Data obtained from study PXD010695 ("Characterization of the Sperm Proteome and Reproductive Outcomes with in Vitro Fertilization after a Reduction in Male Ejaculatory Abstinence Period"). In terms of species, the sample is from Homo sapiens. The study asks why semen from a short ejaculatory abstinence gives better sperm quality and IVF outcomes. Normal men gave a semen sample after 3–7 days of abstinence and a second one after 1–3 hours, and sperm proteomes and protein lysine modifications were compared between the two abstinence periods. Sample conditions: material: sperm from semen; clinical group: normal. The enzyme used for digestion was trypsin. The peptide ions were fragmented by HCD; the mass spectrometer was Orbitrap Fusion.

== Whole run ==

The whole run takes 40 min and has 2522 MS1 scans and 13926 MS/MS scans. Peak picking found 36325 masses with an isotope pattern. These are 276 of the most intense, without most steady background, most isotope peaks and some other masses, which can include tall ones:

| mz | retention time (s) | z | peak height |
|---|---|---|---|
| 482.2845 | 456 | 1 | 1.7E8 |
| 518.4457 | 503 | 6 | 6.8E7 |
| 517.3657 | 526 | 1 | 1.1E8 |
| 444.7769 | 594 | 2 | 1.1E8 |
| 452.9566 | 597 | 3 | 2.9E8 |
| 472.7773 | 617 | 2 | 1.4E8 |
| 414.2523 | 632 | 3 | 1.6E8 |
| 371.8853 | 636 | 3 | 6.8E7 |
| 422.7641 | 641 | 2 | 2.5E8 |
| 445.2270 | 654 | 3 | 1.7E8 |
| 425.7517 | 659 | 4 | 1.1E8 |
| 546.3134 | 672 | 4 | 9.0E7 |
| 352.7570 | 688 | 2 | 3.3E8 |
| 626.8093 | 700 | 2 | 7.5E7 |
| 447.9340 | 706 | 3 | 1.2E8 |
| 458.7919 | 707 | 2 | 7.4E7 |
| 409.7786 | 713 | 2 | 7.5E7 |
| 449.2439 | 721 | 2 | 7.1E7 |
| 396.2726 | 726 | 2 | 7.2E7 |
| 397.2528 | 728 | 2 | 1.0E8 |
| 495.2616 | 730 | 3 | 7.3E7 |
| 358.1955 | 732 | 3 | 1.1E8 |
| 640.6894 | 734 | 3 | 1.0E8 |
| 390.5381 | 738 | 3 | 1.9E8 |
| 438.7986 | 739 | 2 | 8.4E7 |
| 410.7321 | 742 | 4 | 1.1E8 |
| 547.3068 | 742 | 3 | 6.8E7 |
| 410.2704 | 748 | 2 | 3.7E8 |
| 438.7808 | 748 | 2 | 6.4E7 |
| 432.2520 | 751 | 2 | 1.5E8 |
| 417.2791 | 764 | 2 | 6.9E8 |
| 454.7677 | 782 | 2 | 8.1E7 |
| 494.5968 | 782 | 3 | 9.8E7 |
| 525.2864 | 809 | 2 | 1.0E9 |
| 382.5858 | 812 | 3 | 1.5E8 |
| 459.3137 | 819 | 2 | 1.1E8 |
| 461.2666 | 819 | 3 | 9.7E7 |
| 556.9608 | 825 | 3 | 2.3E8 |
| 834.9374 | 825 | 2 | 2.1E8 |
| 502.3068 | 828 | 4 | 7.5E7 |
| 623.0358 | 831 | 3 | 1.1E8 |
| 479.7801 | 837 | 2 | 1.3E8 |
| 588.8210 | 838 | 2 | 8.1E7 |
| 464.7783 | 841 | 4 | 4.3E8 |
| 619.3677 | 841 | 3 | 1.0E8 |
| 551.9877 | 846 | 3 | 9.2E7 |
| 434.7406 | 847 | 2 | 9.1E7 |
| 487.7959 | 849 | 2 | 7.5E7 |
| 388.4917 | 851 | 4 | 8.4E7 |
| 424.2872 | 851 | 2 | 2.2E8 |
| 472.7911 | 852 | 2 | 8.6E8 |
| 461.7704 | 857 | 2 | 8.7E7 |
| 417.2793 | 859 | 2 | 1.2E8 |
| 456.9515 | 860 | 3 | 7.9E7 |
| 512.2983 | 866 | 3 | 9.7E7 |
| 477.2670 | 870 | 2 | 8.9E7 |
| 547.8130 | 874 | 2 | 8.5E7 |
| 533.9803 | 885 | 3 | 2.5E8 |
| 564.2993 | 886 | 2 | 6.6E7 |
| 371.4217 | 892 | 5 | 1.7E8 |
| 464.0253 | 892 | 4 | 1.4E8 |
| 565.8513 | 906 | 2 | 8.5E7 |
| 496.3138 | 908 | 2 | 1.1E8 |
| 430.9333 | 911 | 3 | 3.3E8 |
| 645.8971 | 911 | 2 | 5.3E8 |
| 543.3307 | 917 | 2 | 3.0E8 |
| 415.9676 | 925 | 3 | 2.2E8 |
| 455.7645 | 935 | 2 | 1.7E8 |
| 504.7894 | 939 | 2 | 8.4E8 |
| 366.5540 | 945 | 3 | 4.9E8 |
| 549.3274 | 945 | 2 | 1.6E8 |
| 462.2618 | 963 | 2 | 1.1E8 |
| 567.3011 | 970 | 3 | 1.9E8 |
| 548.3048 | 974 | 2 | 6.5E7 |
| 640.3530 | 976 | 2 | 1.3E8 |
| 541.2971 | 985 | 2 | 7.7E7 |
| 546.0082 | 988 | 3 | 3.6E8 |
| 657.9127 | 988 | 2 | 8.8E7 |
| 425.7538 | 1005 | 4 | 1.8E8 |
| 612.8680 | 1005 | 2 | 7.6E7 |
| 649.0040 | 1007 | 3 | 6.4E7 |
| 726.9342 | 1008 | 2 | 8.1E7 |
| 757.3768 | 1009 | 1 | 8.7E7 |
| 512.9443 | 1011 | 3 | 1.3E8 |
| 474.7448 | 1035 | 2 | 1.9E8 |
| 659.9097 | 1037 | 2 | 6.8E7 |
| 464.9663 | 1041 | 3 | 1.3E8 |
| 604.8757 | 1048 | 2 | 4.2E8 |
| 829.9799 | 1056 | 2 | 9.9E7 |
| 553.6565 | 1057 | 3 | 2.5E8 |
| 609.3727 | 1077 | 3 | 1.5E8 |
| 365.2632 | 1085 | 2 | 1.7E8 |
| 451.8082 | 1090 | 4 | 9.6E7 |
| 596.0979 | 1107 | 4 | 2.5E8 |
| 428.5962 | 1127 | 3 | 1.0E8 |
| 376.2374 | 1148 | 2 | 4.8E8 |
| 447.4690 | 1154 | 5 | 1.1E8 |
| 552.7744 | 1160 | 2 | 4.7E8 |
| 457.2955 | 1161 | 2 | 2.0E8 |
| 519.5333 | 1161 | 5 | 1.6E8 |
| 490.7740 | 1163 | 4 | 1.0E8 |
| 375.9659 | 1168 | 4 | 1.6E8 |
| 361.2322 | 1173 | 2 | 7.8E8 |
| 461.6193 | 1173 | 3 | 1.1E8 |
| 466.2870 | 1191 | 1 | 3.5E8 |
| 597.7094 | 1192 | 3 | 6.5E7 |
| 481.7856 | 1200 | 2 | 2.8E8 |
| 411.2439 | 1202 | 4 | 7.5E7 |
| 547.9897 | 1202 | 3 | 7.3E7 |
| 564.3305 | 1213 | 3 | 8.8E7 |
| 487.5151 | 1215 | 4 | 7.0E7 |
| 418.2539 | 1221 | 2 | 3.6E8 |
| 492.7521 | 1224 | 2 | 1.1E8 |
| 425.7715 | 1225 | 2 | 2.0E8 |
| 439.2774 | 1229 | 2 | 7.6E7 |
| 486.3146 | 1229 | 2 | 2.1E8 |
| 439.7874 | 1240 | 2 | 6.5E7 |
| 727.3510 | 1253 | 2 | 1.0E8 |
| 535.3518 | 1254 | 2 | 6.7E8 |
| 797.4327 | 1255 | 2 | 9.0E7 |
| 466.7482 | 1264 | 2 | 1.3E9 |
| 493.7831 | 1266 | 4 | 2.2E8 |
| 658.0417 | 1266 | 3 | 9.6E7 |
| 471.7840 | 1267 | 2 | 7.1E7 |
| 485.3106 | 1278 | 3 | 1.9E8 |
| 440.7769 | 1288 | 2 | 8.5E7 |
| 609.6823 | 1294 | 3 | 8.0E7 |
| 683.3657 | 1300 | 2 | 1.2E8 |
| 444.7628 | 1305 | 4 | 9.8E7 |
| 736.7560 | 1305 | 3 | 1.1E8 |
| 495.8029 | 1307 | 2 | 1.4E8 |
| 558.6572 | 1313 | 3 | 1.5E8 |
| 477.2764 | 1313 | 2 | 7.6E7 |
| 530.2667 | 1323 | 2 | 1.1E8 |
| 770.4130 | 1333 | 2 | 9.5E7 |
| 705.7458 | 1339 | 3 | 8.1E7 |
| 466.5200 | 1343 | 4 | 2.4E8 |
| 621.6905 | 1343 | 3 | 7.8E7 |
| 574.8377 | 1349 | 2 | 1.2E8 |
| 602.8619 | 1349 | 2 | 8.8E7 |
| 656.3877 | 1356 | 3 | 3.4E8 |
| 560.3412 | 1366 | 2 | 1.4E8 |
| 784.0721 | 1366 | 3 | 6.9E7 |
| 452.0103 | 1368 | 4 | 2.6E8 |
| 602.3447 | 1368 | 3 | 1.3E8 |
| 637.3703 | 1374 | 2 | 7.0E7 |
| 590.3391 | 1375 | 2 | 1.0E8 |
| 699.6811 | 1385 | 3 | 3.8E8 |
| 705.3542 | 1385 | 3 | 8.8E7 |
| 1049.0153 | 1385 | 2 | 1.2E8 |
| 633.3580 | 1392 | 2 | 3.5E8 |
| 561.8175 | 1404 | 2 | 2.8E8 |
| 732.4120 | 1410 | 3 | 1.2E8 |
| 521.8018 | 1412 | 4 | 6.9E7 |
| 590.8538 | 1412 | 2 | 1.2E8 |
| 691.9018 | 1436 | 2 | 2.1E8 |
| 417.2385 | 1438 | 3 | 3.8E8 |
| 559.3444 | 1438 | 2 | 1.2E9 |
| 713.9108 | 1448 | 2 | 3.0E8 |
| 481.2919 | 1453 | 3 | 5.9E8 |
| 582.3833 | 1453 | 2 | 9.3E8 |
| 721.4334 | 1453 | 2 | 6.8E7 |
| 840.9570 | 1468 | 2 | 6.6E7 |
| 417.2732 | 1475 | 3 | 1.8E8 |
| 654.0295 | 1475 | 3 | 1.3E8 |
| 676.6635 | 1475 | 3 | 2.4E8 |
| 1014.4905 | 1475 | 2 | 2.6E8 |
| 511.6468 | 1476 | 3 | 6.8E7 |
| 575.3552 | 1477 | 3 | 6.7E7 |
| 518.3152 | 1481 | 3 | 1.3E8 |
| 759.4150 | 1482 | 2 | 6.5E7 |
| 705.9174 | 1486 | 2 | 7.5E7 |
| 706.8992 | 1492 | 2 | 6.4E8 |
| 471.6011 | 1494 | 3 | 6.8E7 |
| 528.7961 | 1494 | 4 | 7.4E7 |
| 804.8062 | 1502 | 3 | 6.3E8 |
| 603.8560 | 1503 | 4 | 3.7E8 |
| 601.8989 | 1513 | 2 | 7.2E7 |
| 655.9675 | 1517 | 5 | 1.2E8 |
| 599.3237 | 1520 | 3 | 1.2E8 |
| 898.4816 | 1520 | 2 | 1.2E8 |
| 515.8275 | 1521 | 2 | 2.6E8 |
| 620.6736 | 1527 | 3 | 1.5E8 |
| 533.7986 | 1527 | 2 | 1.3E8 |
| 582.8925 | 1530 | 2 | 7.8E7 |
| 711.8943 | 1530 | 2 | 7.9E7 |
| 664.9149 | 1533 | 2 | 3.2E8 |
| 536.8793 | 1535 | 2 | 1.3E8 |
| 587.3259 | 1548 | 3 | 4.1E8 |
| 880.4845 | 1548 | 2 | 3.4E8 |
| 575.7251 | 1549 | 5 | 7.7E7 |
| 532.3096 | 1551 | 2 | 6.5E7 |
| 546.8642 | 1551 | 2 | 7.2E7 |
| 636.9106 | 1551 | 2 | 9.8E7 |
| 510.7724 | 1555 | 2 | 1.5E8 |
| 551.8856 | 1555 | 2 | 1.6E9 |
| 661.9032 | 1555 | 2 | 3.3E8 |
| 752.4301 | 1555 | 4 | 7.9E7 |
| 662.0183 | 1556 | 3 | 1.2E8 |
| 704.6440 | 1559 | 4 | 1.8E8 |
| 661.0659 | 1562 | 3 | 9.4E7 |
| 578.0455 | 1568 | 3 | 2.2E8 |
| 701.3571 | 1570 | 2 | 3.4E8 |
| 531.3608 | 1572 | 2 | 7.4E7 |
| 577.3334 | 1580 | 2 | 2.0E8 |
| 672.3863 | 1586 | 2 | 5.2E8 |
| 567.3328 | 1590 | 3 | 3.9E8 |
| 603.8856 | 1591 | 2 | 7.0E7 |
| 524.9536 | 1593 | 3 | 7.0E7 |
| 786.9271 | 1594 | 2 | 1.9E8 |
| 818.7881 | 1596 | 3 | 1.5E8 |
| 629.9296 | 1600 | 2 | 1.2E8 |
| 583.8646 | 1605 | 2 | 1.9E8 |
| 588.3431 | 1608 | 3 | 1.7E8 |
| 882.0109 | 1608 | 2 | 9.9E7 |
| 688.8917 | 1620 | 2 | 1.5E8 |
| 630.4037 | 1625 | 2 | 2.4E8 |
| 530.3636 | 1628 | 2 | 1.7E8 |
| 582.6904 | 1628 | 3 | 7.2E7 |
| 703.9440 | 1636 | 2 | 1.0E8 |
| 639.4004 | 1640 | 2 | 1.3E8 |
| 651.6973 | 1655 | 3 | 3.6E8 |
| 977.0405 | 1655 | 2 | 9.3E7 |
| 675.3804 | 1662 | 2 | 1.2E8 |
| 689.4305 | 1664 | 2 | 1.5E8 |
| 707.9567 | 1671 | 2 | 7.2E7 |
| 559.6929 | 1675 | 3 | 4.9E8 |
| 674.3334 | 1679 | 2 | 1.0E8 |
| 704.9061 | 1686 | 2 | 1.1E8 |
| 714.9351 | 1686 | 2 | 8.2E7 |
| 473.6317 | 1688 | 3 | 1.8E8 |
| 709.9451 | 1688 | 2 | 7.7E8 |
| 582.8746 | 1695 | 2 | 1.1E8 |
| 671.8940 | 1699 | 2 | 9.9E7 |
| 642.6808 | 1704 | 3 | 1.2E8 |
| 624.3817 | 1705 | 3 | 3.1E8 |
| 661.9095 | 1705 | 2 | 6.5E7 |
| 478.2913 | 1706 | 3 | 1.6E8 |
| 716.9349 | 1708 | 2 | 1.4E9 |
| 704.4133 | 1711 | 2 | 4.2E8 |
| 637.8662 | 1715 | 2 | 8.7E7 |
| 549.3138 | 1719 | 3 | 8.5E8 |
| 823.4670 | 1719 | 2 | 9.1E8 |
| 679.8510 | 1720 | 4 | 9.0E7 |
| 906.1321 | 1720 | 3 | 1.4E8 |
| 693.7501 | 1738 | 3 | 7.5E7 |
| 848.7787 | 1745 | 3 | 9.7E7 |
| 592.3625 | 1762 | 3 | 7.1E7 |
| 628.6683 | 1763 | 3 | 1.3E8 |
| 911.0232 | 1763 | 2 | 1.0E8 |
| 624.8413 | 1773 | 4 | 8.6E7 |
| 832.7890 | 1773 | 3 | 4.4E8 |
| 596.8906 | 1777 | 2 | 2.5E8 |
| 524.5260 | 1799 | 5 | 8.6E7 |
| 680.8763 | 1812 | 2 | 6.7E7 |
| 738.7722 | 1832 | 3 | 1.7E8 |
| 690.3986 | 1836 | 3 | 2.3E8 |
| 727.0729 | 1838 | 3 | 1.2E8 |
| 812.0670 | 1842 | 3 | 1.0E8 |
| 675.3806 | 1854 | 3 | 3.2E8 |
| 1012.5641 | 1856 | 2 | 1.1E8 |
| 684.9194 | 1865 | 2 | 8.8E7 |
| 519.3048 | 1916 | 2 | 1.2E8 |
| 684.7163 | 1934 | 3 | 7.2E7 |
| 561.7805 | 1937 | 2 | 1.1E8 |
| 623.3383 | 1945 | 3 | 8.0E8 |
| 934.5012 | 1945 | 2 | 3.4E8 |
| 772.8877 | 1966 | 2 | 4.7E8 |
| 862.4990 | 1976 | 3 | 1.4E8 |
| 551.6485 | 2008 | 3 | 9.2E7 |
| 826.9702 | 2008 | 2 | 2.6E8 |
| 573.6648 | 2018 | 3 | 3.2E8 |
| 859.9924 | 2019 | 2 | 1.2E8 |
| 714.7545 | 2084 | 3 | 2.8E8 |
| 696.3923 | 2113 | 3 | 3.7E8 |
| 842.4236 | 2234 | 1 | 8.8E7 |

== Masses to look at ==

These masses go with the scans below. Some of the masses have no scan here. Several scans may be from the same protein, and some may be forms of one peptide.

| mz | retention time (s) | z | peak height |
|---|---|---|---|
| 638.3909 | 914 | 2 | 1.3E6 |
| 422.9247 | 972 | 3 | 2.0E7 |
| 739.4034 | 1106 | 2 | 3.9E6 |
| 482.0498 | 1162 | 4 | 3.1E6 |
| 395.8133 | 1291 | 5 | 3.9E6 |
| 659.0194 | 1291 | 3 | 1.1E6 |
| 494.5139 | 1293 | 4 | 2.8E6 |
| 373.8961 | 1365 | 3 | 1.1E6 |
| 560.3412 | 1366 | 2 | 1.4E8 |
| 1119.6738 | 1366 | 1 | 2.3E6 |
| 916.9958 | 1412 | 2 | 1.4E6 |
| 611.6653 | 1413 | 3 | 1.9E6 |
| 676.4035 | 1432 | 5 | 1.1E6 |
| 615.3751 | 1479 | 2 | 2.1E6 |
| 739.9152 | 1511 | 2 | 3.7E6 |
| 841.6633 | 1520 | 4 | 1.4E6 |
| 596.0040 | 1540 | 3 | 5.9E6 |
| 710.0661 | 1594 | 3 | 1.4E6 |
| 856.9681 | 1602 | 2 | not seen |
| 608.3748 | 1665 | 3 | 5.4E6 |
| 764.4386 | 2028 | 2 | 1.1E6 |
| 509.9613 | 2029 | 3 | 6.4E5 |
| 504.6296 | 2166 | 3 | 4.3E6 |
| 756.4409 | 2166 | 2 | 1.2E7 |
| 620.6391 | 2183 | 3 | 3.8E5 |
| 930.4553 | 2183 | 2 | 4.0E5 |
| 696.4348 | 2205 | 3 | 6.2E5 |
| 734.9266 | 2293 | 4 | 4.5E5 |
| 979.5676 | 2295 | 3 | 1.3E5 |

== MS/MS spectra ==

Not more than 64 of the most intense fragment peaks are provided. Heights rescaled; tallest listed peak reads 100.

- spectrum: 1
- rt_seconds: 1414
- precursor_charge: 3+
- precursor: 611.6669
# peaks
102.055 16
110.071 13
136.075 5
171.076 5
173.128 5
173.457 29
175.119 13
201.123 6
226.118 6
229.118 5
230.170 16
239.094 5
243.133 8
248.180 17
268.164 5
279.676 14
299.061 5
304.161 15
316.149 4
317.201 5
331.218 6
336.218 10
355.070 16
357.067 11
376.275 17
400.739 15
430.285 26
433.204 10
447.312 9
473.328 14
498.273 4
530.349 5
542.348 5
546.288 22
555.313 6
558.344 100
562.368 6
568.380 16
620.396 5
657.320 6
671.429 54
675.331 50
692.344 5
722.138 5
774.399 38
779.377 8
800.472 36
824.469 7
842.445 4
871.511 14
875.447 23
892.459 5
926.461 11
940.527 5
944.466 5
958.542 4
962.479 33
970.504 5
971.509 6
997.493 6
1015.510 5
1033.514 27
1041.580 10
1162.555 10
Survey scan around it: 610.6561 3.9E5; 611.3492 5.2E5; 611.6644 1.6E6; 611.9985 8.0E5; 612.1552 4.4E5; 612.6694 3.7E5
Explained peaks: 175.119 y1; 304.161 y2; 433.204 y3; 546.288 y4; 675.331 y5; 774.399 y6; 875.447 y7; 962.479 y8; 1033.514 y9; 1162.555 y10; 331.218 b1; 430.285 b2; 558.344 b3; 671.429 b4; 800.472 b5; 871.511 b6; 958.542 b7; 657.320 y5-H2O; 944.466 y8-H2O; 1015.510 y9-H2O; 940.527 b7-H2O; 1041.580 b8-H2O; 530.349 a3; 173.128 int TV-CO; 201.123 int TV; 229.118 int VE; 243.133 int IE; 102.055 immonium E; 230.170 tag ion
First choice: [TMT6plex]-TVQIEASTVEIEER (0.99)
Source protein: Septin-2 (SEPTIN2, Q15019)

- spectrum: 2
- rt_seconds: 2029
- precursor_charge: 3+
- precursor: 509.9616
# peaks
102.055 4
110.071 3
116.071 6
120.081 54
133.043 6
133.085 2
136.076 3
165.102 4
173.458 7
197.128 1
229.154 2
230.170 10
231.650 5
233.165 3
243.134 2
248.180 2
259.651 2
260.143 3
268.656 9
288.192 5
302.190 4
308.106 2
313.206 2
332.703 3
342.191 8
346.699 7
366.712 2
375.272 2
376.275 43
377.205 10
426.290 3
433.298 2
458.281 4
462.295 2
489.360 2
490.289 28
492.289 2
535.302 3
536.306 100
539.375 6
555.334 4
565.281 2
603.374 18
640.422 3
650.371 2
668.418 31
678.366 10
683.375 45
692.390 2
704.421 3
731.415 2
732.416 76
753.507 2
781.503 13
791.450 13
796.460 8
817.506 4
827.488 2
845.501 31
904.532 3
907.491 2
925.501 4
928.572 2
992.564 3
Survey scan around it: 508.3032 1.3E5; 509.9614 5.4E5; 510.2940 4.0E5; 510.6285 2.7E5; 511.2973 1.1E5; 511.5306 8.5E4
Explained peaks: 376.275 y1; 536.306 y2; 268.656 y2 2+; 683.375 y3; 342.191 y3 2+; 796.460 y4; 925.501 y5; 377.205 b1; 490.289 b2; 603.374 b3; 732.416 b4; 845.501 b5; 992.564 b6; 260.143 y2-NH3 2+; 907.491 y5-H2O; 426.290 b2-CH4SO; 539.375 b3-CH4SO; 668.418 b4-CH4SO; 781.503 b5-CH4SO; 827.488 b5-H2O; 928.572 b6-CH4SO; 462.295 a2; 704.421 a4; 817.506 a5; 243.134 int LE; 308.106 int FC[Carbamidomethyl]; 102.055 immonium E; 120.081 immonium F; 133.043 immonium C(cam); 230.170 tag ion
First choice: [TMT6plex]-M[Oxidation]LLELFC[Carbamidomethyl]K[TMT6plex] (0.99)
Source protein: Glutathione S-transferase omega-2 (GSTO2, Q9H4Y5)

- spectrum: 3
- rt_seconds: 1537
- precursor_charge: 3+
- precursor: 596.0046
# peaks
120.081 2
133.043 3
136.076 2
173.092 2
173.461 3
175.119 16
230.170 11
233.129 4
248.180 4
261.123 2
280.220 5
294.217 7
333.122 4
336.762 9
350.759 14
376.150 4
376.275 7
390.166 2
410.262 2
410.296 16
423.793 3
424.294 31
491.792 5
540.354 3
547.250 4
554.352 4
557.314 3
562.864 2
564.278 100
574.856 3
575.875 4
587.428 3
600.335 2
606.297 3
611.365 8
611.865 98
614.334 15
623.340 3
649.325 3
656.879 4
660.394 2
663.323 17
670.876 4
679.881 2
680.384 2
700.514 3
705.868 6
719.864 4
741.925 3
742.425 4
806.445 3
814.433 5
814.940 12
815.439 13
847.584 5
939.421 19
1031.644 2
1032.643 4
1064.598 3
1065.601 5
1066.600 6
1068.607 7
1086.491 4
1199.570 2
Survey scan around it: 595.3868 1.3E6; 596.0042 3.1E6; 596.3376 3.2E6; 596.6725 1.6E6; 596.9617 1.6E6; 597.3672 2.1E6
Explained peaks: 175.119 y1; 564.278 y4; 939.421 y7; 1086.491 y8; 1199.570 y9; 587.428 b1; 294.217 b1 2+; 700.514 b2; 350.759 b2 2+; 847.584 b3; 424.294 b3 2+; 554.352 b5 2+; 611.865 b6 2+; 660.394 b7 2+; 741.925 b8 2+; 806.445 b9 2+; 547.250 y4-NH3; 233.129 int PY-CO; 261.123 int PY; 376.150 int PYD; 390.166 int PYE; 120.081 immonium F; 136.076 immonium Y; 230.170 tag ion; 742.425 b8 2+ 13C
First choice: [TMT6plex]-K[TMT6plex]LFPYDPYER (0.99)
Source protein: Glutathione S-transferase omega-2 (GSTO2, Q9H4Y5)

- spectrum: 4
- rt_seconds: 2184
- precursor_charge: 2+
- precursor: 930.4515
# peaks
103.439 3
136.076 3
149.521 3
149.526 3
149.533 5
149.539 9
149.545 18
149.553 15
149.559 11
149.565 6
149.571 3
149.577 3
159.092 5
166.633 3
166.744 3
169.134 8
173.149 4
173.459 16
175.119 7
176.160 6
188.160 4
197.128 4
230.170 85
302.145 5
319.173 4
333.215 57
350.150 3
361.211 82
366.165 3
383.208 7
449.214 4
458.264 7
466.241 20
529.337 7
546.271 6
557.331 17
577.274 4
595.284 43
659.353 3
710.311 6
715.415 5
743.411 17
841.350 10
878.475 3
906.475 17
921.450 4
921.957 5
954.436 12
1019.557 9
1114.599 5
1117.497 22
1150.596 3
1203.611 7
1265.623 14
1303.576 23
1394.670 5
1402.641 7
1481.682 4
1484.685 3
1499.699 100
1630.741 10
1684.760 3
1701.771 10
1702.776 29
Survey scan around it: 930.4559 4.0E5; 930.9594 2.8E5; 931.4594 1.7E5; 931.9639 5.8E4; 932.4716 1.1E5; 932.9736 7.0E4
Explained peaks: 175.119 y1; 319.173 y3; 466.241 y4; 595.284 y5; 710.311 y6; 841.350 y7; 954.436 y8; 1117.497 y9; 1303.576 y10; 1402.641 y11; 1499.699 y12; 361.211 b1; 458.264 b2; 557.331 b3; 743.411 b4; 906.475 b5; 1019.557 b6; 1150.596 b7; 1265.623 b8; 1394.670 b9; 302.145 y3-NH3; 449.214 y4-NH3; 577.274 y5-H2O; 1481.682 y12-H2O; 333.215 a1; 529.337 a3; 715.415 a4; 878.475 a5; 921.450 precursor-H2O 2+; 169.134 int PV-CO; 197.128 int PV; 350.150 int WY; 383.208 int PVW; 546.271 int PVWY; 659.353 int PVWYI; 136.076 immonium Y; 159.092 immonium W; 230.170 tag ion; 921.957 precursor-H2O 2+ 13C
First choice: [TMT6plex]-MPVWYIMDEFGSR (0.90)
Source protein: Tubulin--tyrosine ligase-like protein 12 (TTLL12, Q14166)

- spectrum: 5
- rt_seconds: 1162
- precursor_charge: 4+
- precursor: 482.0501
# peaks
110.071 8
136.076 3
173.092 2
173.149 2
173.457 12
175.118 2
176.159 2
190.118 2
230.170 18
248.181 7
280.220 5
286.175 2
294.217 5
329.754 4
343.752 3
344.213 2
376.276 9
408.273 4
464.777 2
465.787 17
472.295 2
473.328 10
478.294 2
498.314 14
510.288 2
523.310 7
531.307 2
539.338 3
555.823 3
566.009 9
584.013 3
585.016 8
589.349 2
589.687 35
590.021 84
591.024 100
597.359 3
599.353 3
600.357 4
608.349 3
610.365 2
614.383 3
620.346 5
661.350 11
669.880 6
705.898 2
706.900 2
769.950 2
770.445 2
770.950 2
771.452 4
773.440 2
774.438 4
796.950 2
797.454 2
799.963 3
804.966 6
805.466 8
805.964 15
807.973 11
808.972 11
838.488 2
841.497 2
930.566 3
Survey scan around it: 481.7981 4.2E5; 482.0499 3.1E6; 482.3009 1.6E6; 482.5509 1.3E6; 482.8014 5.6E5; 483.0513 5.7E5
Explained peaks: 376.276 y1; 498.314 y4 2+; 555.823 y5 2+; 620.346 y6 2+; 669.880 y7 2+; 294.217 b1 2+; 343.752 b2 2+; 408.273 b3 2+; 930.566 b4; 465.787 b4 2+; 531.307 b5 2+; 230.170 tag ion
First choice: [TMT6plex]-K[TMT6plex]VEDMMK[TMT6plex]K[TMT6plex] (0.90)
Source protein: Elongation factor 2 (EEF2, P13639)

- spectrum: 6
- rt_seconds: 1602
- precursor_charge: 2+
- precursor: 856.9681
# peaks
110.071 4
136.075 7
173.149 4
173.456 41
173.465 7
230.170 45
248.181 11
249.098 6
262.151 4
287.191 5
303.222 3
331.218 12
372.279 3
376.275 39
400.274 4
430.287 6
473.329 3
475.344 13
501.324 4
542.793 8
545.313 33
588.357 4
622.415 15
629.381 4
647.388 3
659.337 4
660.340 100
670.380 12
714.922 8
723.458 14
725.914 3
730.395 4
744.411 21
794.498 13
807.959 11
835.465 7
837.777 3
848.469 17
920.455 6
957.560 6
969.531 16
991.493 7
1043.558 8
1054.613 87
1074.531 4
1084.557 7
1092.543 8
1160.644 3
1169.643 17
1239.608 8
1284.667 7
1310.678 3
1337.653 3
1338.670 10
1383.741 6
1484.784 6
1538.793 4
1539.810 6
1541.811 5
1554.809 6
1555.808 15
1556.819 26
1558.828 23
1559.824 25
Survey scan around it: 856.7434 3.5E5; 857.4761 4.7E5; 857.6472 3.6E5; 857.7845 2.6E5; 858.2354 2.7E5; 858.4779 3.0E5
Explained peaks: 376.275 y1; 670.380 y3; 969.531 y6; 1084.557 y7; 287.191 b1; 400.274 b2; 501.324 b3; 629.381 b4; 744.411 b5; 1043.558 b8; 1337.653 b10; 372.279 a2; 473.329 a3; 136.075 immonium Y; 230.170 tag ion
First choice: [TMT6plex]-GITQN[Deamidated]ALDYMK[TMT6plex] (0.99)
Source protein: E3 ubiquitin-protein ligase UBR4 (UBR4, Q5T4S7)

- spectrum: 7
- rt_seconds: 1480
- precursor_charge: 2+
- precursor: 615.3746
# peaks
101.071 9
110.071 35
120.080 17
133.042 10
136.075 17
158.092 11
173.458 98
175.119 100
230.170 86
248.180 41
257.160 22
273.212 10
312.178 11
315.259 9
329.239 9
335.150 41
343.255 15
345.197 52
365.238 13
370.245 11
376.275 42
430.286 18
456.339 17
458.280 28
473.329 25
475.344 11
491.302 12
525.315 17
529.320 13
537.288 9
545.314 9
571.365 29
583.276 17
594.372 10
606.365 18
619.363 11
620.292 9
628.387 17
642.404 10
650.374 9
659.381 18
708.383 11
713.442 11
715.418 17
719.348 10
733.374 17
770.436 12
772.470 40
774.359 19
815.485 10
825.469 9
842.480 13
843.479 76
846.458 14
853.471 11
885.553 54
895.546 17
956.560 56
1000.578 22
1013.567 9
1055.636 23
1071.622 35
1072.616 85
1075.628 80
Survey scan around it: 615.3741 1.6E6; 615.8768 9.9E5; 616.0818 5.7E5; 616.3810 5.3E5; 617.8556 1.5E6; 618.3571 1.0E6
Explained peaks: 175.119 y1; 659.381 y6; 772.470 y7; 885.553 y8; 345.197 b1; 458.280 b2; 571.365 b3; 628.387 b4; 715.418 b5; 843.479 b6; 956.560 b7; 1055.636 b8; 158.092 y1-NH3; 257.160 y2-NH3; 370.245 y3-NH3; 825.469 b6-H2O; 430.286 a2; 815.485 a6; 606.365 precursor-H2O 2+; 101.071 immonium Q; 230.170 tag ion
First choice: [TMT6plex]-DILGSQLVR (0.99)
Source protein: Cilia- and flagella-associated protein 58 (CFAP58, Q5T655)

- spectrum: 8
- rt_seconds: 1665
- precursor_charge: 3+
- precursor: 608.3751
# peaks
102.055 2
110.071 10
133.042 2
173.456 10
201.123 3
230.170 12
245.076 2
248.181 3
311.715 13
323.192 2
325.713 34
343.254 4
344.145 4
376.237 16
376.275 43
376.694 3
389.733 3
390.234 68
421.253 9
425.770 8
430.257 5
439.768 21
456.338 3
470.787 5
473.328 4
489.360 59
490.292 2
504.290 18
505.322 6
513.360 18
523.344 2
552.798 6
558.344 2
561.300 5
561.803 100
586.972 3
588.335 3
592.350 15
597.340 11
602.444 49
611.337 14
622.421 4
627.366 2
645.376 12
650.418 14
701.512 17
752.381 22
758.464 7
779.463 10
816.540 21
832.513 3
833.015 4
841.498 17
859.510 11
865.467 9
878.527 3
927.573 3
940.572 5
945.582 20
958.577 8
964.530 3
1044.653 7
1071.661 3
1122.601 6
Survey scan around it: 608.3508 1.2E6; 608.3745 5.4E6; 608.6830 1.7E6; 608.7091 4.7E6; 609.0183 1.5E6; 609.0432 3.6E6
Explained peaks: 376.275 y1; 489.360 y2; 602.444 y3; 701.512 y4; 816.540 y5; 945.582 y6; 1044.653 y7; 343.254 b1; 456.338 b2; 513.360 b3; 650.418 b4; 325.713 b4 2+; 779.463 b5; 390.234 b5 2+; 878.527 b6; 439.768 b6 2+; 504.290 b7 2+; 1122.601 b8; 561.803 b8 2+; 611.337 b9 2+; 927.573 y6-H2O; 552.798 b8-H2O 2+; 622.421 a4; 245.076 int ED; 344.145 int VED; 102.055 immonium E; 110.071 immonium H; 230.170 tag ion
First choice: [TMT6plex]-LLGHEVEDVIIK[TMT6plex] (0.99)
Source protein: Regulator of nonsense transcripts 1 (UPF1, Q92900)
Apparently also in the isolation window: [TMT6plex]-ITNSLTVLC[Carbamidomethyl]SEK[TMT6plex]/3 at m/z 608.35, with 505.322 y2; 558.344 b3; 592.350 y3; 645.376 b4; 752.381 y4; 758.464 b5; 859.510 b6; 865.467 y5; 958.577 b7; 964.530 y6; 1071.661 b8

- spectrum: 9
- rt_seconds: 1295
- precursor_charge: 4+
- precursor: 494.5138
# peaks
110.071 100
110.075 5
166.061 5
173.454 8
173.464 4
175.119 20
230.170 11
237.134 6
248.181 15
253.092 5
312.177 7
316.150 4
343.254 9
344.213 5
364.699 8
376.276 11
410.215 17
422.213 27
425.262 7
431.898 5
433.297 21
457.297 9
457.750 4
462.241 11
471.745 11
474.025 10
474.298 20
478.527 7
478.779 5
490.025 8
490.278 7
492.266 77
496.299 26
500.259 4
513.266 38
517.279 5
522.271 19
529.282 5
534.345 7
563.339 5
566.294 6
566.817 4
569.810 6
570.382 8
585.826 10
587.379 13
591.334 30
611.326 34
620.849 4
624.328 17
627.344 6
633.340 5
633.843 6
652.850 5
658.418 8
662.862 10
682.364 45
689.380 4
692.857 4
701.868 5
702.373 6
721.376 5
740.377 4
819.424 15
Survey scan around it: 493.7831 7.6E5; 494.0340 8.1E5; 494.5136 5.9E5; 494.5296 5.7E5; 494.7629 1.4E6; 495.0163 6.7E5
Explained peaks: 175.119 y1; 312.177 y2; 425.262 y3; 496.299 y4; 611.326 y5; 682.364 y6; 819.424 y7; 410.215 y7 2+; 517.279 y9 2+; 566.817 y10 2+; 624.328 y11 2+; 692.857 y12 2+; 462.241 y12 3+; 492.266 b2; 591.334 b3; 364.699 b4 2+; 422.213 b5 2+; 471.745 b6 2+; 522.271 b7 2+; 431.898 b9 3+; 740.377 b11 2+; 457.750 y8-H2O 2+; 513.266 b7-H2O 2+; 569.810 b8-H2O 2+; 563.339 a3; 237.134 int VH; 253.092 int HD; 316.150 int DVT; 110.071 immonium H; 230.170 tag ion
First choice: [TMT6plex]-FDVHDVTLHADAIHR (0.99)
Source protein: Elongation factor 2 (EEF2, P13639)

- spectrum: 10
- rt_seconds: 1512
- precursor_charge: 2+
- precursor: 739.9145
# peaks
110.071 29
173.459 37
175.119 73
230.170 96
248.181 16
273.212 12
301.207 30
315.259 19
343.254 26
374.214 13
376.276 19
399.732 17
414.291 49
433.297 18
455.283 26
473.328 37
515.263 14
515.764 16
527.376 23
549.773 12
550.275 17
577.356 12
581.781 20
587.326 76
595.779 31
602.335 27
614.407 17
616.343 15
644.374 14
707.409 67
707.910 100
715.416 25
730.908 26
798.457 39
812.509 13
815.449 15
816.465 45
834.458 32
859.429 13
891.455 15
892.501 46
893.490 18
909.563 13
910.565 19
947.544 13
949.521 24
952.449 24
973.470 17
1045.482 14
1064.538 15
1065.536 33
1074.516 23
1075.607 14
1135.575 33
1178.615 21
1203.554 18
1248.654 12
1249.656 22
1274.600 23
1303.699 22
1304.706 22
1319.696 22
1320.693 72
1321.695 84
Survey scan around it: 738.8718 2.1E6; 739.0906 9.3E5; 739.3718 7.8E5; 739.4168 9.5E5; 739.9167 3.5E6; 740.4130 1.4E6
Explained peaks: 175.119 y1; 587.326 y5; 952.449 y8; 1065.536 y9; 1178.615 y10; 301.207 b1; 414.291 b2; 527.376 b3; 614.407 b4; 892.501 b6; 949.521 b7; 1304.706 b10; 273.212 a1; 730.908 precursor-H2O 2+; 230.170 tag ion
First choice: [TMT6plex]-ALLSYDGLNQR (0.99)
Source protein: Mammalian ependymin-related protein 1 (EPDR1, Q9UM22)

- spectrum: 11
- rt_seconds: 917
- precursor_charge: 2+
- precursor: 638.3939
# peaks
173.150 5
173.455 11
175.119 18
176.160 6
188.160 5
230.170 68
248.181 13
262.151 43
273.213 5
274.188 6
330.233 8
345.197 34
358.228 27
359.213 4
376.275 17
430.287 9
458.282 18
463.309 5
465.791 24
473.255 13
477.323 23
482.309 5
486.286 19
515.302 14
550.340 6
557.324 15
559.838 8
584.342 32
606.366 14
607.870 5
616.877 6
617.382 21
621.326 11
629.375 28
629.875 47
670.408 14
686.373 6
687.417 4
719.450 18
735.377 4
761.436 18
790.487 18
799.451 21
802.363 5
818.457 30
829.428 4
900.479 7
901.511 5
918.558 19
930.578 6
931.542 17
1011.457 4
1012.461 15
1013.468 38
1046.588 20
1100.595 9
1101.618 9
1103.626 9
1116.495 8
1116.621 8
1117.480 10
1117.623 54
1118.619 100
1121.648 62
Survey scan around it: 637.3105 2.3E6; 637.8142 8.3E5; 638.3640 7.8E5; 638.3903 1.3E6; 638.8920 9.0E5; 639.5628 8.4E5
Explained peaks: 376.275 y1; 477.323 y2; 606.366 y3; 719.450 y4; 790.487 y5; 358.228 b1; 486.286 b2; 557.324 b3; 670.408 b4; 799.451 b5; 901.511 y6-NH3; 330.233 a1; 629.375 precursor-H2O 2+; 629.875 precursor-NH3 2+; 230.170 tag ion
First choice: [TMT6plex]-QQALETK[TMT6plex] (0.90)
Source protein: Cilia- and flagella-associated protein 58 (CFAP58, Q5T655)
Apparently also in the isolation window: [TMT6plex]-DLGPNSSK[TMT6plex]/2 at m/z 638.37, with 458.282 b2; 463.309 y2; 515.302 b3; 550.340 y3; 761.436 y5; 818.457 y6; 931.542 y7

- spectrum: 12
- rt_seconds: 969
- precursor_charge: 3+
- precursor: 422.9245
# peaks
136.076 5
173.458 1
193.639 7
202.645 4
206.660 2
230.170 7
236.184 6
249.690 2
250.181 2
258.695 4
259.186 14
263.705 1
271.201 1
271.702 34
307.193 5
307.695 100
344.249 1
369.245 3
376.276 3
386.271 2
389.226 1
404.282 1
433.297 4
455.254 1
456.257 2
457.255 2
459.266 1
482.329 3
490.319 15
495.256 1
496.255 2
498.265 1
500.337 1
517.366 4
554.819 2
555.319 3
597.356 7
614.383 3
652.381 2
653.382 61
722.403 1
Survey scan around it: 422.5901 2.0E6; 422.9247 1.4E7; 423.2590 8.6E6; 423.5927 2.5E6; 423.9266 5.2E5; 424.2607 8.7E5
Explained peaks: 376.276 y1; 653.382 y4; 250.181 b2 2+; 614.383 b3; 307.695 b3 2+; 482.329 b2-NH3; 597.356 b3-NH3; 136.076 immonium Y; 230.170 tag ion
First choice: [TMT6plex]-LRDGGYK[TMT6plex] (0.40); or [TMT6plex]-RLDGGYK[TMT6plex] (0.25)
Source protein: Nebulin-related-anchoring protein (NRAP, Q86VF7), if the peptide is right

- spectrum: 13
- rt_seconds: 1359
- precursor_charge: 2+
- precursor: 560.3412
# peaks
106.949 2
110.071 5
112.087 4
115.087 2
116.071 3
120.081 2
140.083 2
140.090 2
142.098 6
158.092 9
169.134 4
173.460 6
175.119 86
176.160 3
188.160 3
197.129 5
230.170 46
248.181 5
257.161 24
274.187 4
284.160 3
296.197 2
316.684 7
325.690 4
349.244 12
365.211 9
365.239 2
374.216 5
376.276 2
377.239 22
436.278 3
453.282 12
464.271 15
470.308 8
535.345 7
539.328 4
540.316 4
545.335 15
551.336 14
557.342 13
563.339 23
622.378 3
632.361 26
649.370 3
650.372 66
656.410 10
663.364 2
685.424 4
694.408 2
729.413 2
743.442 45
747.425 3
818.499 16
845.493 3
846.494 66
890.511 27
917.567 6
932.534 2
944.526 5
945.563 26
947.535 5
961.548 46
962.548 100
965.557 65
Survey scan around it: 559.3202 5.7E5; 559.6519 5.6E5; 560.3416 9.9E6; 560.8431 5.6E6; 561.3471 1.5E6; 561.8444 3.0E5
Explained peaks: 175.119 y1; 274.187 y2; 470.308 y4; 557.342 y5; 656.410 y6; 743.442 y7; 377.239 b1; 464.271 b2; 563.339 b3; 650.372 b4; 747.425 b5; 846.494 b6; 945.563 b7; 158.092 y1-NH3; 257.161 y2-NH3; 453.282 y4-NH3; 539.328 y5-H2O; 540.316 y5-NH3; 632.361 b4-H2O; 729.413 b5-H2O; 349.244 a1; 436.278 a2; 535.345 a3; 622.378 a4; 818.499 a6; 917.567 a7; 551.336 precursor-H2O 2+; 169.134 int PV-CO; 197.129 int PV; 284.160 int VSP; 296.197 int PVV; 112.087 immonium R-NH3; 120.081 immonium F; 230.170 tag ion
First choice: [TMT6plex]-FSVSPVVR (0.99)
Source protein: Elongation factor 2 (EEF2, P13639)

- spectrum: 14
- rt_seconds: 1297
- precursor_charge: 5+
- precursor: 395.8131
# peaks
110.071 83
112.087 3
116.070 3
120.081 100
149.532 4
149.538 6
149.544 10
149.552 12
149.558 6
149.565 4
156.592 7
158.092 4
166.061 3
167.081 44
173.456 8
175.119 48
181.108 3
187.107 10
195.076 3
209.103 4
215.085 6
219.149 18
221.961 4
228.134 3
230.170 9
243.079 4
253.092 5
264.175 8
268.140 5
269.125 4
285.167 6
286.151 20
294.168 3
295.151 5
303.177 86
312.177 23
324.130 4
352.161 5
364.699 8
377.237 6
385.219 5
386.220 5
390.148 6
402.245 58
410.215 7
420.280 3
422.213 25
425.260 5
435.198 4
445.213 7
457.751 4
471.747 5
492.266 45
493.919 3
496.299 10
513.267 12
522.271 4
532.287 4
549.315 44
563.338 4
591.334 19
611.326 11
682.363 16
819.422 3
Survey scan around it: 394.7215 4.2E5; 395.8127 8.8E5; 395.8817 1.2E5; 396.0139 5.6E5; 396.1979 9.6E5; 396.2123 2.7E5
The same neutral mass as scan 9, in a different charge state and at about the same time. Recurring here: scan 9's y1, y2, y3, y4, y5, y6, y7 and y7 2+.
Explained peaks: 175.119 y1; 312.177 y2; 156.592 y2 2+; 425.260 y3; 496.299 y4; 611.326 y5; 682.363 y6; 819.422 y7; 410.215 y7 2+; 377.237 b1; 492.266 b2; 591.334 b3; 364.699 b4 2+; 422.213 b5 2+; 471.747 b6 2+; 522.271 b7 2+; 493.919 b11 3+; 158.092 y1-NH3; 294.168 y2-H2O; 295.151 y2-NH3; 457.751 y8-H2O 2+; 513.267 b7-H2O 2+; 563.338 a3; 181.108 int HA-CO; 209.103 int HA; 253.092 int HD; 324.130 int HAD; 352.161 int DVH; 110.071 immonium H; 112.087 immonium R-NH3; 120.081 immonium F; 230.170 tag ion
First choice: [TMT6plex]-FDVHDVTLHADAIHR (0.99)
Source protein: Elongation factor 2 (EEF2, P13639)

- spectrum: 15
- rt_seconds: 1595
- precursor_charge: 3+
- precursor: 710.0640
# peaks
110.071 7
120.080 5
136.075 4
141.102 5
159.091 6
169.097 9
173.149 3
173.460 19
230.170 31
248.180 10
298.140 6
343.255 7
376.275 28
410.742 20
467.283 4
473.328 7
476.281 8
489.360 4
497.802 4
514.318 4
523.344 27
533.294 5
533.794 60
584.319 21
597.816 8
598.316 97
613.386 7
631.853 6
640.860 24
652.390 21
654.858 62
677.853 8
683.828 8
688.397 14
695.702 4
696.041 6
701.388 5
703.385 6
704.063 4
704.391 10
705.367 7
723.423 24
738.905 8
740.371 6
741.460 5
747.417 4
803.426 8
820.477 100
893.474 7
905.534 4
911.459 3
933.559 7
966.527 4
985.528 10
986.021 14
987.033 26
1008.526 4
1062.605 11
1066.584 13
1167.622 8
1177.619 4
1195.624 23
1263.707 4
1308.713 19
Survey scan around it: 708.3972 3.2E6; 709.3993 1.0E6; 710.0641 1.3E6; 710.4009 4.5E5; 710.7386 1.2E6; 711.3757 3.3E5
Explained peaks: no ion series assigned
First choice: not identified

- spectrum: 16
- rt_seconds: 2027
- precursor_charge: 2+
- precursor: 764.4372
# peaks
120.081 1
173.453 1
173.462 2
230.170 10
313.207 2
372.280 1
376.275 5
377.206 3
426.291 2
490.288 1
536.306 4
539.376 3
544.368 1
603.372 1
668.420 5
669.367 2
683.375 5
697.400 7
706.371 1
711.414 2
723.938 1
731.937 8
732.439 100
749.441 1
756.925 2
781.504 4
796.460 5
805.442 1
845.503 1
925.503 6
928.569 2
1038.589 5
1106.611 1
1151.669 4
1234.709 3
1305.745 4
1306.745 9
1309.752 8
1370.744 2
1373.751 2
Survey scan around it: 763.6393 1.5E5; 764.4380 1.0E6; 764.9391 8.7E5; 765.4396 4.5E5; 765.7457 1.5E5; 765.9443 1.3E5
The same neutral mass as scan 2, in a different charge state and at about the same time. Recurring here: scan 2's b2, b3, b5, y1, y2, y3, y4 and y5.
Explained peaks: 376.275 y1; 536.306 y2; 683.375 y3; 796.460 y4; 925.503 y5; 1038.589 y6; 1151.669 y7; 377.206 b1; 490.288 b2; 603.372 b3; 845.503 b5; 426.291 b2-CH4SO; 539.376 b3-CH4SO; 668.420 b4-CH4SO; 781.504 b5-CH4SO; 928.569 b6-CH4SO; 732.439 precursor-CH4SO 2+; 120.081 immonium F; 230.170 tag ion
First choice: [TMT6plex]-M[Oxidation]LLELFC[Carbamidomethyl]K[TMT6plex] (0.99)
Source protein: Glutathione S-transferase omega-2 (GSTO2, Q9H4Y5)

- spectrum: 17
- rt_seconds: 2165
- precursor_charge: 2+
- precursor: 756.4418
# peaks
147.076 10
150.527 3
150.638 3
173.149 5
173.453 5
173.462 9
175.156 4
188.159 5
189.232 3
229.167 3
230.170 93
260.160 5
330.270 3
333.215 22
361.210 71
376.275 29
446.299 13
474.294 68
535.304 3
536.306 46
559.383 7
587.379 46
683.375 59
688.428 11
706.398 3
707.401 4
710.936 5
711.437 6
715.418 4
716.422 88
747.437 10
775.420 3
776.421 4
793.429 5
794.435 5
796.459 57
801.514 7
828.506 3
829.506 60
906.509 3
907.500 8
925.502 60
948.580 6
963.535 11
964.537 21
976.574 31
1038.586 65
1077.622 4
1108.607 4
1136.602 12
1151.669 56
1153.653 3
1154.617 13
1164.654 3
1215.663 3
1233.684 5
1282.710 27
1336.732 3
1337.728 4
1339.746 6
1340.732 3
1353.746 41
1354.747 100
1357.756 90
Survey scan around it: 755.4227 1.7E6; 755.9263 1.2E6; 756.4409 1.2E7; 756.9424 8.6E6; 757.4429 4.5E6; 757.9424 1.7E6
Against scan 16, this peptide measures about 15.99 Da lighter. The peaks in common include scan 16's y1, y2, y3, y4, y5, y6 and y7. Shifted by that mass: scan 16's b1 to 361.210, b2 to 474.294, b3 to 587.379, b5 to 829.506.
Explained peaks: 376.275 y1; 536.306 y2; 683.375 y3; 796.459 y4; 925.502 y5; 1038.586 y6; 1151.669 y7; 361.210 b1; 474.294 b2; 587.379 b3; 716.422 b4; 829.506 b5; 976.574 b6; 1136.602 b7; 333.215 a1; 446.299 a2; 559.383 a3; 688.428 a4; 801.514 a5; 948.580 a6; 1108.607 a7; 747.437 precursor-H2O 2+; 230.170 tag ion
First choice: [TMT6plex]-MLLELFC[Carbamidomethyl]K[TMT6plex] (0.99)
Source protein: Glutathione S-transferase omega-2 (GSTO2, Q9H4Y5)

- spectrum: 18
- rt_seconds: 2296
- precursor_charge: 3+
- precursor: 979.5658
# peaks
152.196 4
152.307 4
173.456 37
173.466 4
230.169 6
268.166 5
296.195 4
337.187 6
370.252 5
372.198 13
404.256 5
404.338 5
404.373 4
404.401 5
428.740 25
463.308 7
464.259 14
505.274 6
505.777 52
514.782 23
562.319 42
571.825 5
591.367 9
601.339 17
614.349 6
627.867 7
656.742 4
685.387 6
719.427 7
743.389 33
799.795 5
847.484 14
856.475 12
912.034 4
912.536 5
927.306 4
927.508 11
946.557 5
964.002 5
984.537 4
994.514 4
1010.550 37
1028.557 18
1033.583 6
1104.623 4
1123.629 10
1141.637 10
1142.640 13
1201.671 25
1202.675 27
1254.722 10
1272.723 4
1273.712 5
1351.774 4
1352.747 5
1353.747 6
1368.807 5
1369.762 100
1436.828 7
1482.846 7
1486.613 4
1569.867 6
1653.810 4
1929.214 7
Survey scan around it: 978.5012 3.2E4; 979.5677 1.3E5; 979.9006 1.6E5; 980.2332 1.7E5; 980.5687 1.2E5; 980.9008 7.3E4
Explained peaks: 463.308 y2; 591.367 y3; 719.427 y4; 847.484 y5; 946.557 y6; 1033.583 y7; 1104.623 y8; 1201.671 y9; 601.339 y9 2+; 1272.723 y10; 1369.762 y11; 685.387 y11 2+; 1482.846 y12; 1569.867 y13; 614.349 b4; 743.389 b5; 856.475 b6; 927.508 b7; 1028.557 b8; 1141.637 b9; 1254.722 b10; 1352.747 y11-NH3; 1010.550 b8-H2O; 1123.629 b9-H2O; 1436.828 b12-H2O; 337.187 int PAPA; 230.169 tag ion; 1142.640 b9 13C; 1202.675 y9 13C; 1353.747 y11-NH3 13C
First choice: [TMT6plex]-NAAQELATLLLSLPAPASVQQQSK[TMT6plex] (0.99)
Source protein: E3 ubiquitin-protein ligase UBR4 (UBR4, Q5T4S7)

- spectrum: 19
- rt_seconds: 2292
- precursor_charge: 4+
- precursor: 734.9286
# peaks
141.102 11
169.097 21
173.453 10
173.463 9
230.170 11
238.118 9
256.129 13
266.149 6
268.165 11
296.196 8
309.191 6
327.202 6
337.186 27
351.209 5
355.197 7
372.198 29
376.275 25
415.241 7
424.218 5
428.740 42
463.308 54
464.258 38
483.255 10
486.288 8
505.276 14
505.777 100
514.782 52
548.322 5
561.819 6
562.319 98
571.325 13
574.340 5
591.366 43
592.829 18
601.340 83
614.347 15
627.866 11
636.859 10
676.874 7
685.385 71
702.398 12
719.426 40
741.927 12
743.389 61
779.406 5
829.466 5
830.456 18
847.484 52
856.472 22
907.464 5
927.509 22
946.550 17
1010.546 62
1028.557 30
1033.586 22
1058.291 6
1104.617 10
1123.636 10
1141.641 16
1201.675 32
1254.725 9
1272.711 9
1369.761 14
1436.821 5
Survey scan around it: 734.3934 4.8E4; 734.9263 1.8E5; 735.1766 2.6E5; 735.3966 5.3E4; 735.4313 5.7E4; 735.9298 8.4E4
The same neutral mass as scan 18, in a different charge state and at about the same time. Recurring here: that scan's y6, y7, y8, y9, y9 2+, y10, y11 and y11 2+.
Explained peaks: 376.275 y1; 463.308 y2; 591.366 y3; 719.426 y4; 847.484 y5; 946.550 y6; 1033.586 y7; 1104.617 y8; 1201.675 y9; 601.340 y9 2+; 1272.711 y10; 636.859 y10 2+; 1369.761 y11; 685.385 y11 2+; 741.927 y12 2+; 486.288 b3; 614.347 b4; 743.389 b5; 856.472 b6; 927.509 b7; 1028.557 b8; 1141.641 b9; 1254.725 b10; 574.340 y3-NH3; 702.398 y4-NH3; 351.209 y4-H2O 2+; 829.466 y5-H2O; 830.456 y5-NH3; 415.241 y5-H2O 2+; 592.829 y9-NH3 2+; 676.874 y11-NH3 2+; 1010.546 b8-H2O; 1123.636 b9-H2O; 1436.821 b12-H2O; 141.102 int PA-CO; 169.097 int PA; 238.118 int PAS-H2O; 256.129 int PAS; 266.149 int PAP; 337.186 int PAPA; 355.197 int PASV; 424.218 int PAPAS; 483.255 int PASVQ; 230.170 tag ion
First choice: [TMT6plex]-NAAQELATLLLSLPAPASVQQQSK[TMT6plex] (0.99)
Source protein: E3 ubiquitin-protein ligase UBR4 (UBR4, Q5T4S7)

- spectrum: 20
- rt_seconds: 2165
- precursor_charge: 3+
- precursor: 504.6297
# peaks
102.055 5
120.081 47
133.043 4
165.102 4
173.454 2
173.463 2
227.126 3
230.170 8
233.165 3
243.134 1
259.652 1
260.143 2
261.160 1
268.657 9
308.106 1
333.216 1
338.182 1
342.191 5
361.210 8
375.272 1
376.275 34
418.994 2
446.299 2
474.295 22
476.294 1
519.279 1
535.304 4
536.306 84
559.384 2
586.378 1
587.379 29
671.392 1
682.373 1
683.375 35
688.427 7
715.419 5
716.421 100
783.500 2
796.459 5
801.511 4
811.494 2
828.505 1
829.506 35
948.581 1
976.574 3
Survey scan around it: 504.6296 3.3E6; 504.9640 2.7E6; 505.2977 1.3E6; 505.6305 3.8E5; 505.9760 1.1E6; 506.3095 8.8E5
Same neutral mass as scan 17, in a different charge state and at about the same time. The peaks in common include scan 17's b3, b4, b5, b6, y1, y2, y3 and y4.
Explained peaks: 376.275 y1; 536.306 y2; 268.657 y2 2+; 683.375 y3; 342.191 y3 2+; 796.459 y4; 361.210 b1; 474.295 b2; 587.379 b3; 716.421 b4; 829.506 b5; 976.574 b6; 519.279 y2-NH3; 260.143 y2-NH3 2+; 811.494 b5-H2O; 333.216 a1; 446.299 a2; 559.384 a3; 688.427 a4; 801.511 a5; 948.581 a6; 233.165 int LF-CO; 243.134 int LE; 261.160 int LF; 308.106 int FC[Carbamidomethyl]; 102.055 immonium E; 120.081 immonium F; 133.043 immonium C(cam); 230.170 tag ion
First choice: [TMT6plex]-MLLELFC[Carbamidomethyl]K[TMT6plex] (0.99)
Source protein: Glutathione S-transferase omega-2 (GSTO2, Q9H4Y5)

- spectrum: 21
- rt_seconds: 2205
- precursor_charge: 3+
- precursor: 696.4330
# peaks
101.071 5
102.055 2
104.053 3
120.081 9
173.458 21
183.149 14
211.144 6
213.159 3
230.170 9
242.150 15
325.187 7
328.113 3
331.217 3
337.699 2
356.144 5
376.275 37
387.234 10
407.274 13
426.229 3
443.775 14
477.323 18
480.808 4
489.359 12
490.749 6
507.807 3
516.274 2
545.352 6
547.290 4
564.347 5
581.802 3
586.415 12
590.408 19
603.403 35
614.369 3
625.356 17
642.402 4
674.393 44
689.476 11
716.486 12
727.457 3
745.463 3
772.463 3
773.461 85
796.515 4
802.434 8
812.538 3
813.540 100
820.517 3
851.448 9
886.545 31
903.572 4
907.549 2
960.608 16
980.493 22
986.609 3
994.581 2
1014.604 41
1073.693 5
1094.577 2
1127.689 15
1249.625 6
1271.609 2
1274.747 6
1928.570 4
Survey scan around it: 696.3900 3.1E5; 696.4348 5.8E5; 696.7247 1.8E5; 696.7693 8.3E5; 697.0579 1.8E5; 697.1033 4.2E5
Explained peaks: 376.275 y1; 489.359 y2; 603.403 y3; 716.486 y4; 813.540 y5; 407.274 y5 2+; 960.608 y6; 480.808 y6 2+; 1073.693 y7; 331.217 b1; 545.352 b3; 674.393 b4; 773.461 b5; 886.545 b6; 1014.604 b7; 1127.689 b8; 1274.747 b9; 796.515 y5-NH3; 745.463 a5; 986.609 a7; 183.149 int PI-CO; 211.144 int PI; 213.159 int VL; 242.150 int LQ; 325.187 int PIN; 101.071 immonium Q; 102.055 immonium E; 120.081 immonium F; 230.170 tag ion
First choice: [TMT6plex]-TTLEVLQLFPINIK[TMT6plex] (0.99)
Source protein: E3 ubiquitin-protein ligase UBR4 (UBR4, Q5T4S7)
Apparently also in the isolation window: [TMT6plex]-TFFPEEISSMVLTK[TMT6plex]/3 at m/z 696.39, with 477.323 y2; 590.408 y3; 625.356 b3; 689.476 y4; 820.517 y5; 851.448 b5; 907.549 y6; 980.493 b6; 994.581 y7

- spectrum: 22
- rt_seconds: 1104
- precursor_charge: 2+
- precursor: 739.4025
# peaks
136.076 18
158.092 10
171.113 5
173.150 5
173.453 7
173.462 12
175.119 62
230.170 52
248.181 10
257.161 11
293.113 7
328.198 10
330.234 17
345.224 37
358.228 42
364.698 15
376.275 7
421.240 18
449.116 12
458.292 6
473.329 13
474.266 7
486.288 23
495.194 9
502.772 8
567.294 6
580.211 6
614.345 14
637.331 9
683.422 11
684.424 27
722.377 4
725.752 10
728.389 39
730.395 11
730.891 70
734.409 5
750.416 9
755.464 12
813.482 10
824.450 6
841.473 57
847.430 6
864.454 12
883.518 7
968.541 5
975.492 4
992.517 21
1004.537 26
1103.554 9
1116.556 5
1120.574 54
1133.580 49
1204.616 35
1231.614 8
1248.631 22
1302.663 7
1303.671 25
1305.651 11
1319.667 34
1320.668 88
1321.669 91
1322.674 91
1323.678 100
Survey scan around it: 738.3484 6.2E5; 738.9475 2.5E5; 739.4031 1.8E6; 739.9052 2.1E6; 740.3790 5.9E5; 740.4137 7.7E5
Explained peaks: 175.119 y1; 345.224 y3; 474.266 y4; 637.331 y5; 750.416 y6; 864.454 y7; 992.517 y8; 1120.574 y9; 358.228 b1; 486.288 b2; 614.345 b3; 728.389 b4; 841.473 b5; 1004.537 b6; 1133.580 b7; 1204.616 b8; 158.092 y1-NH3; 257.161 y2-NH3; 328.198 y3-NH3; 847.430 y7-NH3; 975.492 y8-NH3; 1103.554 y9-NH3; 824.450 b5-NH3; 1116.556 b7-NH3; 330.234 a1; 458.292 a2; 813.482 a5; 730.395 precursor-H2O 2+; 730.891 precursor-NH3 2+; 171.113 int AV; 293.113 int YE; 136.076 immonium Y; 230.170 tag ion
First choice: [TMT6plex]-QQQNLYEAVR (0.99)
Source protein: Cilia- and flagella-associated protein 58 (CFAP58, Q5T655)

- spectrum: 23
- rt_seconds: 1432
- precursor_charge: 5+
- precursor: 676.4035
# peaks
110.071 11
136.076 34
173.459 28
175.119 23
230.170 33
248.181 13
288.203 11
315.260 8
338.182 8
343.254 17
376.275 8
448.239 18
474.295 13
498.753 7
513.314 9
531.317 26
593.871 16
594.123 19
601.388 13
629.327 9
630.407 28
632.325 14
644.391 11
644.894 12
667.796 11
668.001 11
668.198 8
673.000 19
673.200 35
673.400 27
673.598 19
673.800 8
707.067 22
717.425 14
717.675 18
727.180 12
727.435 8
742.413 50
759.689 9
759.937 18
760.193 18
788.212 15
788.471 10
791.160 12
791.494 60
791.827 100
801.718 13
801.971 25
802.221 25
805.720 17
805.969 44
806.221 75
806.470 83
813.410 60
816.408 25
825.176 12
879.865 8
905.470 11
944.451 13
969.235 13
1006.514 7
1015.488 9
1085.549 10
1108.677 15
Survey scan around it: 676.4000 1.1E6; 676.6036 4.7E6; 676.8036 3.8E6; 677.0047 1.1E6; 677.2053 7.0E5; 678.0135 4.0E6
Explained peaks: 175.119 y1; 513.314 y4; 630.407 y8 2+; 791.494 y14 3+; 825.176 y15 3+; 343.254 b1; 474.295 b2; 531.317 b3; 742.413 b5; 905.470 b6; 707.067 b13 3+; 315.260 a1; 673.000 precursor-NH3 5+; 136.076 immonium Y; 230.170 tag ion; 673.200 precursor-NH3 5+ 13C; 673.400 precursor-NH3 5+ 13C2; 673.598 precursor-NH3 5+ 13C3; 791.827 y14 3+ 13C
First choice: [TMT6plex]-IMGPNYTPGK[TMT6plex]K[TMT6plex]EDLYLK[TMT6plex]PIQR (0.90)
Source protein: Elongation factor 2 (EEF2, P13639)

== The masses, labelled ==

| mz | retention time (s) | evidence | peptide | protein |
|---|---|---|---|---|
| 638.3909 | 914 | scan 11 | [TMT6plex]-QQALETK[TMT6plex] | CFAP58 |
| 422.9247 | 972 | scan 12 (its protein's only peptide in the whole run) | [TMT6plex]-LRDGGYK[TMT6plex] (only a guess) | NRAP, if the peptide is right (rests on one peptide) |
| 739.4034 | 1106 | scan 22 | [TMT6plex]-QQQNLYEAVR | CFAP58 |
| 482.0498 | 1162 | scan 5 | [TMT6plex]-K[TMT6plex]VEDMMK[TMT6plex]K[TMT6plex] | EEF2 |
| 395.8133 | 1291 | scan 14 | [TMT6plex]-FDVHDVTLHADAIHR | EEF2 |
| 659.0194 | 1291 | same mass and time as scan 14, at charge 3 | [TMT6plex]-FDVHDVTLHADAIHR | EEF2 |
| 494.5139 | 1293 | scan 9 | [TMT6plex]-FDVHDVTLHADAIHR | EEF2 |
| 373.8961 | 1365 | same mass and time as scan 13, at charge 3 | [TMT6plex]-FSVSPVVR | EEF2 |
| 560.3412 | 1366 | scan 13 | [TMT6plex]-FSVSPVVR | EEF2 |
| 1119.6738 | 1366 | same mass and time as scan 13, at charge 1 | [TMT6plex]-FSVSPVVR | EEF2 |
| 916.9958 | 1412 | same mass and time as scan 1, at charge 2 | [TMT6plex]-TVQIEASTVEIEER | SEPTIN2 |
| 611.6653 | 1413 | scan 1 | [TMT6plex]-TVQIEASTVEIEER | SEPTIN2 |
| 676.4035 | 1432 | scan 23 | [TMT6plex]-IMGPNYTPGK[TMT6plex]K[TMT6plex]EDLYLK[TMT6plex]PIQR | EEF2 |
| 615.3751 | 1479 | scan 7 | [TMT6plex]-DILGSQLVR | CFAP58 |
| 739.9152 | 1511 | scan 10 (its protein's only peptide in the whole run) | [TMT6plex]-ALLSYDGLNQR | EPDR1 (rests on one peptide) |
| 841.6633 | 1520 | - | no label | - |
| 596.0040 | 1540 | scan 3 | [TMT6plex]-K[TMT6plex]LFPYDPYER | GSTO2 |
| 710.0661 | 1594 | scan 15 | no label | - |
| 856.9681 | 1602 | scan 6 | [TMT6plex]-GITQN[Deamidated]ALDYMK[TMT6plex] | UBR4 |
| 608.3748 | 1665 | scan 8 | [TMT6plex]-LLGHEVEDVIIK[TMT6plex] | UPF1 |
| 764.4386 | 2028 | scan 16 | [TMT6plex]-M[Oxidation]LLELFC[Carbamidomethyl]K[TMT6plex] | GSTO2 |
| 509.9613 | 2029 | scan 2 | [TMT6plex]-M[Oxidation]LLELFC[Carbamidomethyl]K[TMT6plex] | GSTO2 |
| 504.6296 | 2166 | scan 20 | [TMT6plex]-MLLELFC[Carbamidomethyl]K[TMT6plex] | GSTO2 |
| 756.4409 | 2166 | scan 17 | [TMT6plex]-MLLELFC[Carbamidomethyl]K[TMT6plex] | GSTO2 |
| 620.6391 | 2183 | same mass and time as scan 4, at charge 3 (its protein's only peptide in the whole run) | [TMT6plex]-MPVWYIMDEFGSR | TTLL12 (rests on one peptide) |
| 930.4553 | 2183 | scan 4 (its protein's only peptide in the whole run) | [TMT6plex]-MPVWYIMDEFGSR | TTLL12 (rests on one peptide) |
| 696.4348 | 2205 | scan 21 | [TMT6plex]-TTLEVLQLFPINIK[TMT6plex] | UBR4 |
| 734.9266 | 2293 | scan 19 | [TMT6plex]-NAAQELATLLLSLPAPASVQQQSK[TMT6plex] | UBR4 |
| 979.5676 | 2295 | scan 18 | [TMT6plex]-NAAQELATLLLSLPAPASVQQQSK[TMT6plex] | UBR4 |

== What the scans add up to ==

- Scans 2, 3, 16, 17 and 20: 2 peptides of Glutathione S-transferase omega-2 (GSTO2, Q9H4Y5). These scans cover residues 101-110 and 115-122 of its 243 residues.
- Scans 5, 9, 13, 14 and 23: 4 peptides of Elongation factor 2 (EEF2, P13639). These scans cover residues 252-259, 429-449, 499-506 and 702-716 of its 858 residues.
- Scans 6, 18, 19 and 21: 3 peptides of E3 ubiquitin-protein ligase UBR4 (UBR4, Q5T4S7). These scans cover residues 2139-2152, 2503-2526 and 4686-4696 of its 5183 residues.
- Scans 7, 11 and 22: 3 peptides of Cilia- and flagella-associated protein 58 (CFAP58, Q5T655). These scans cover residues 486-495, 566-572 and 611-619 of its 872 residues.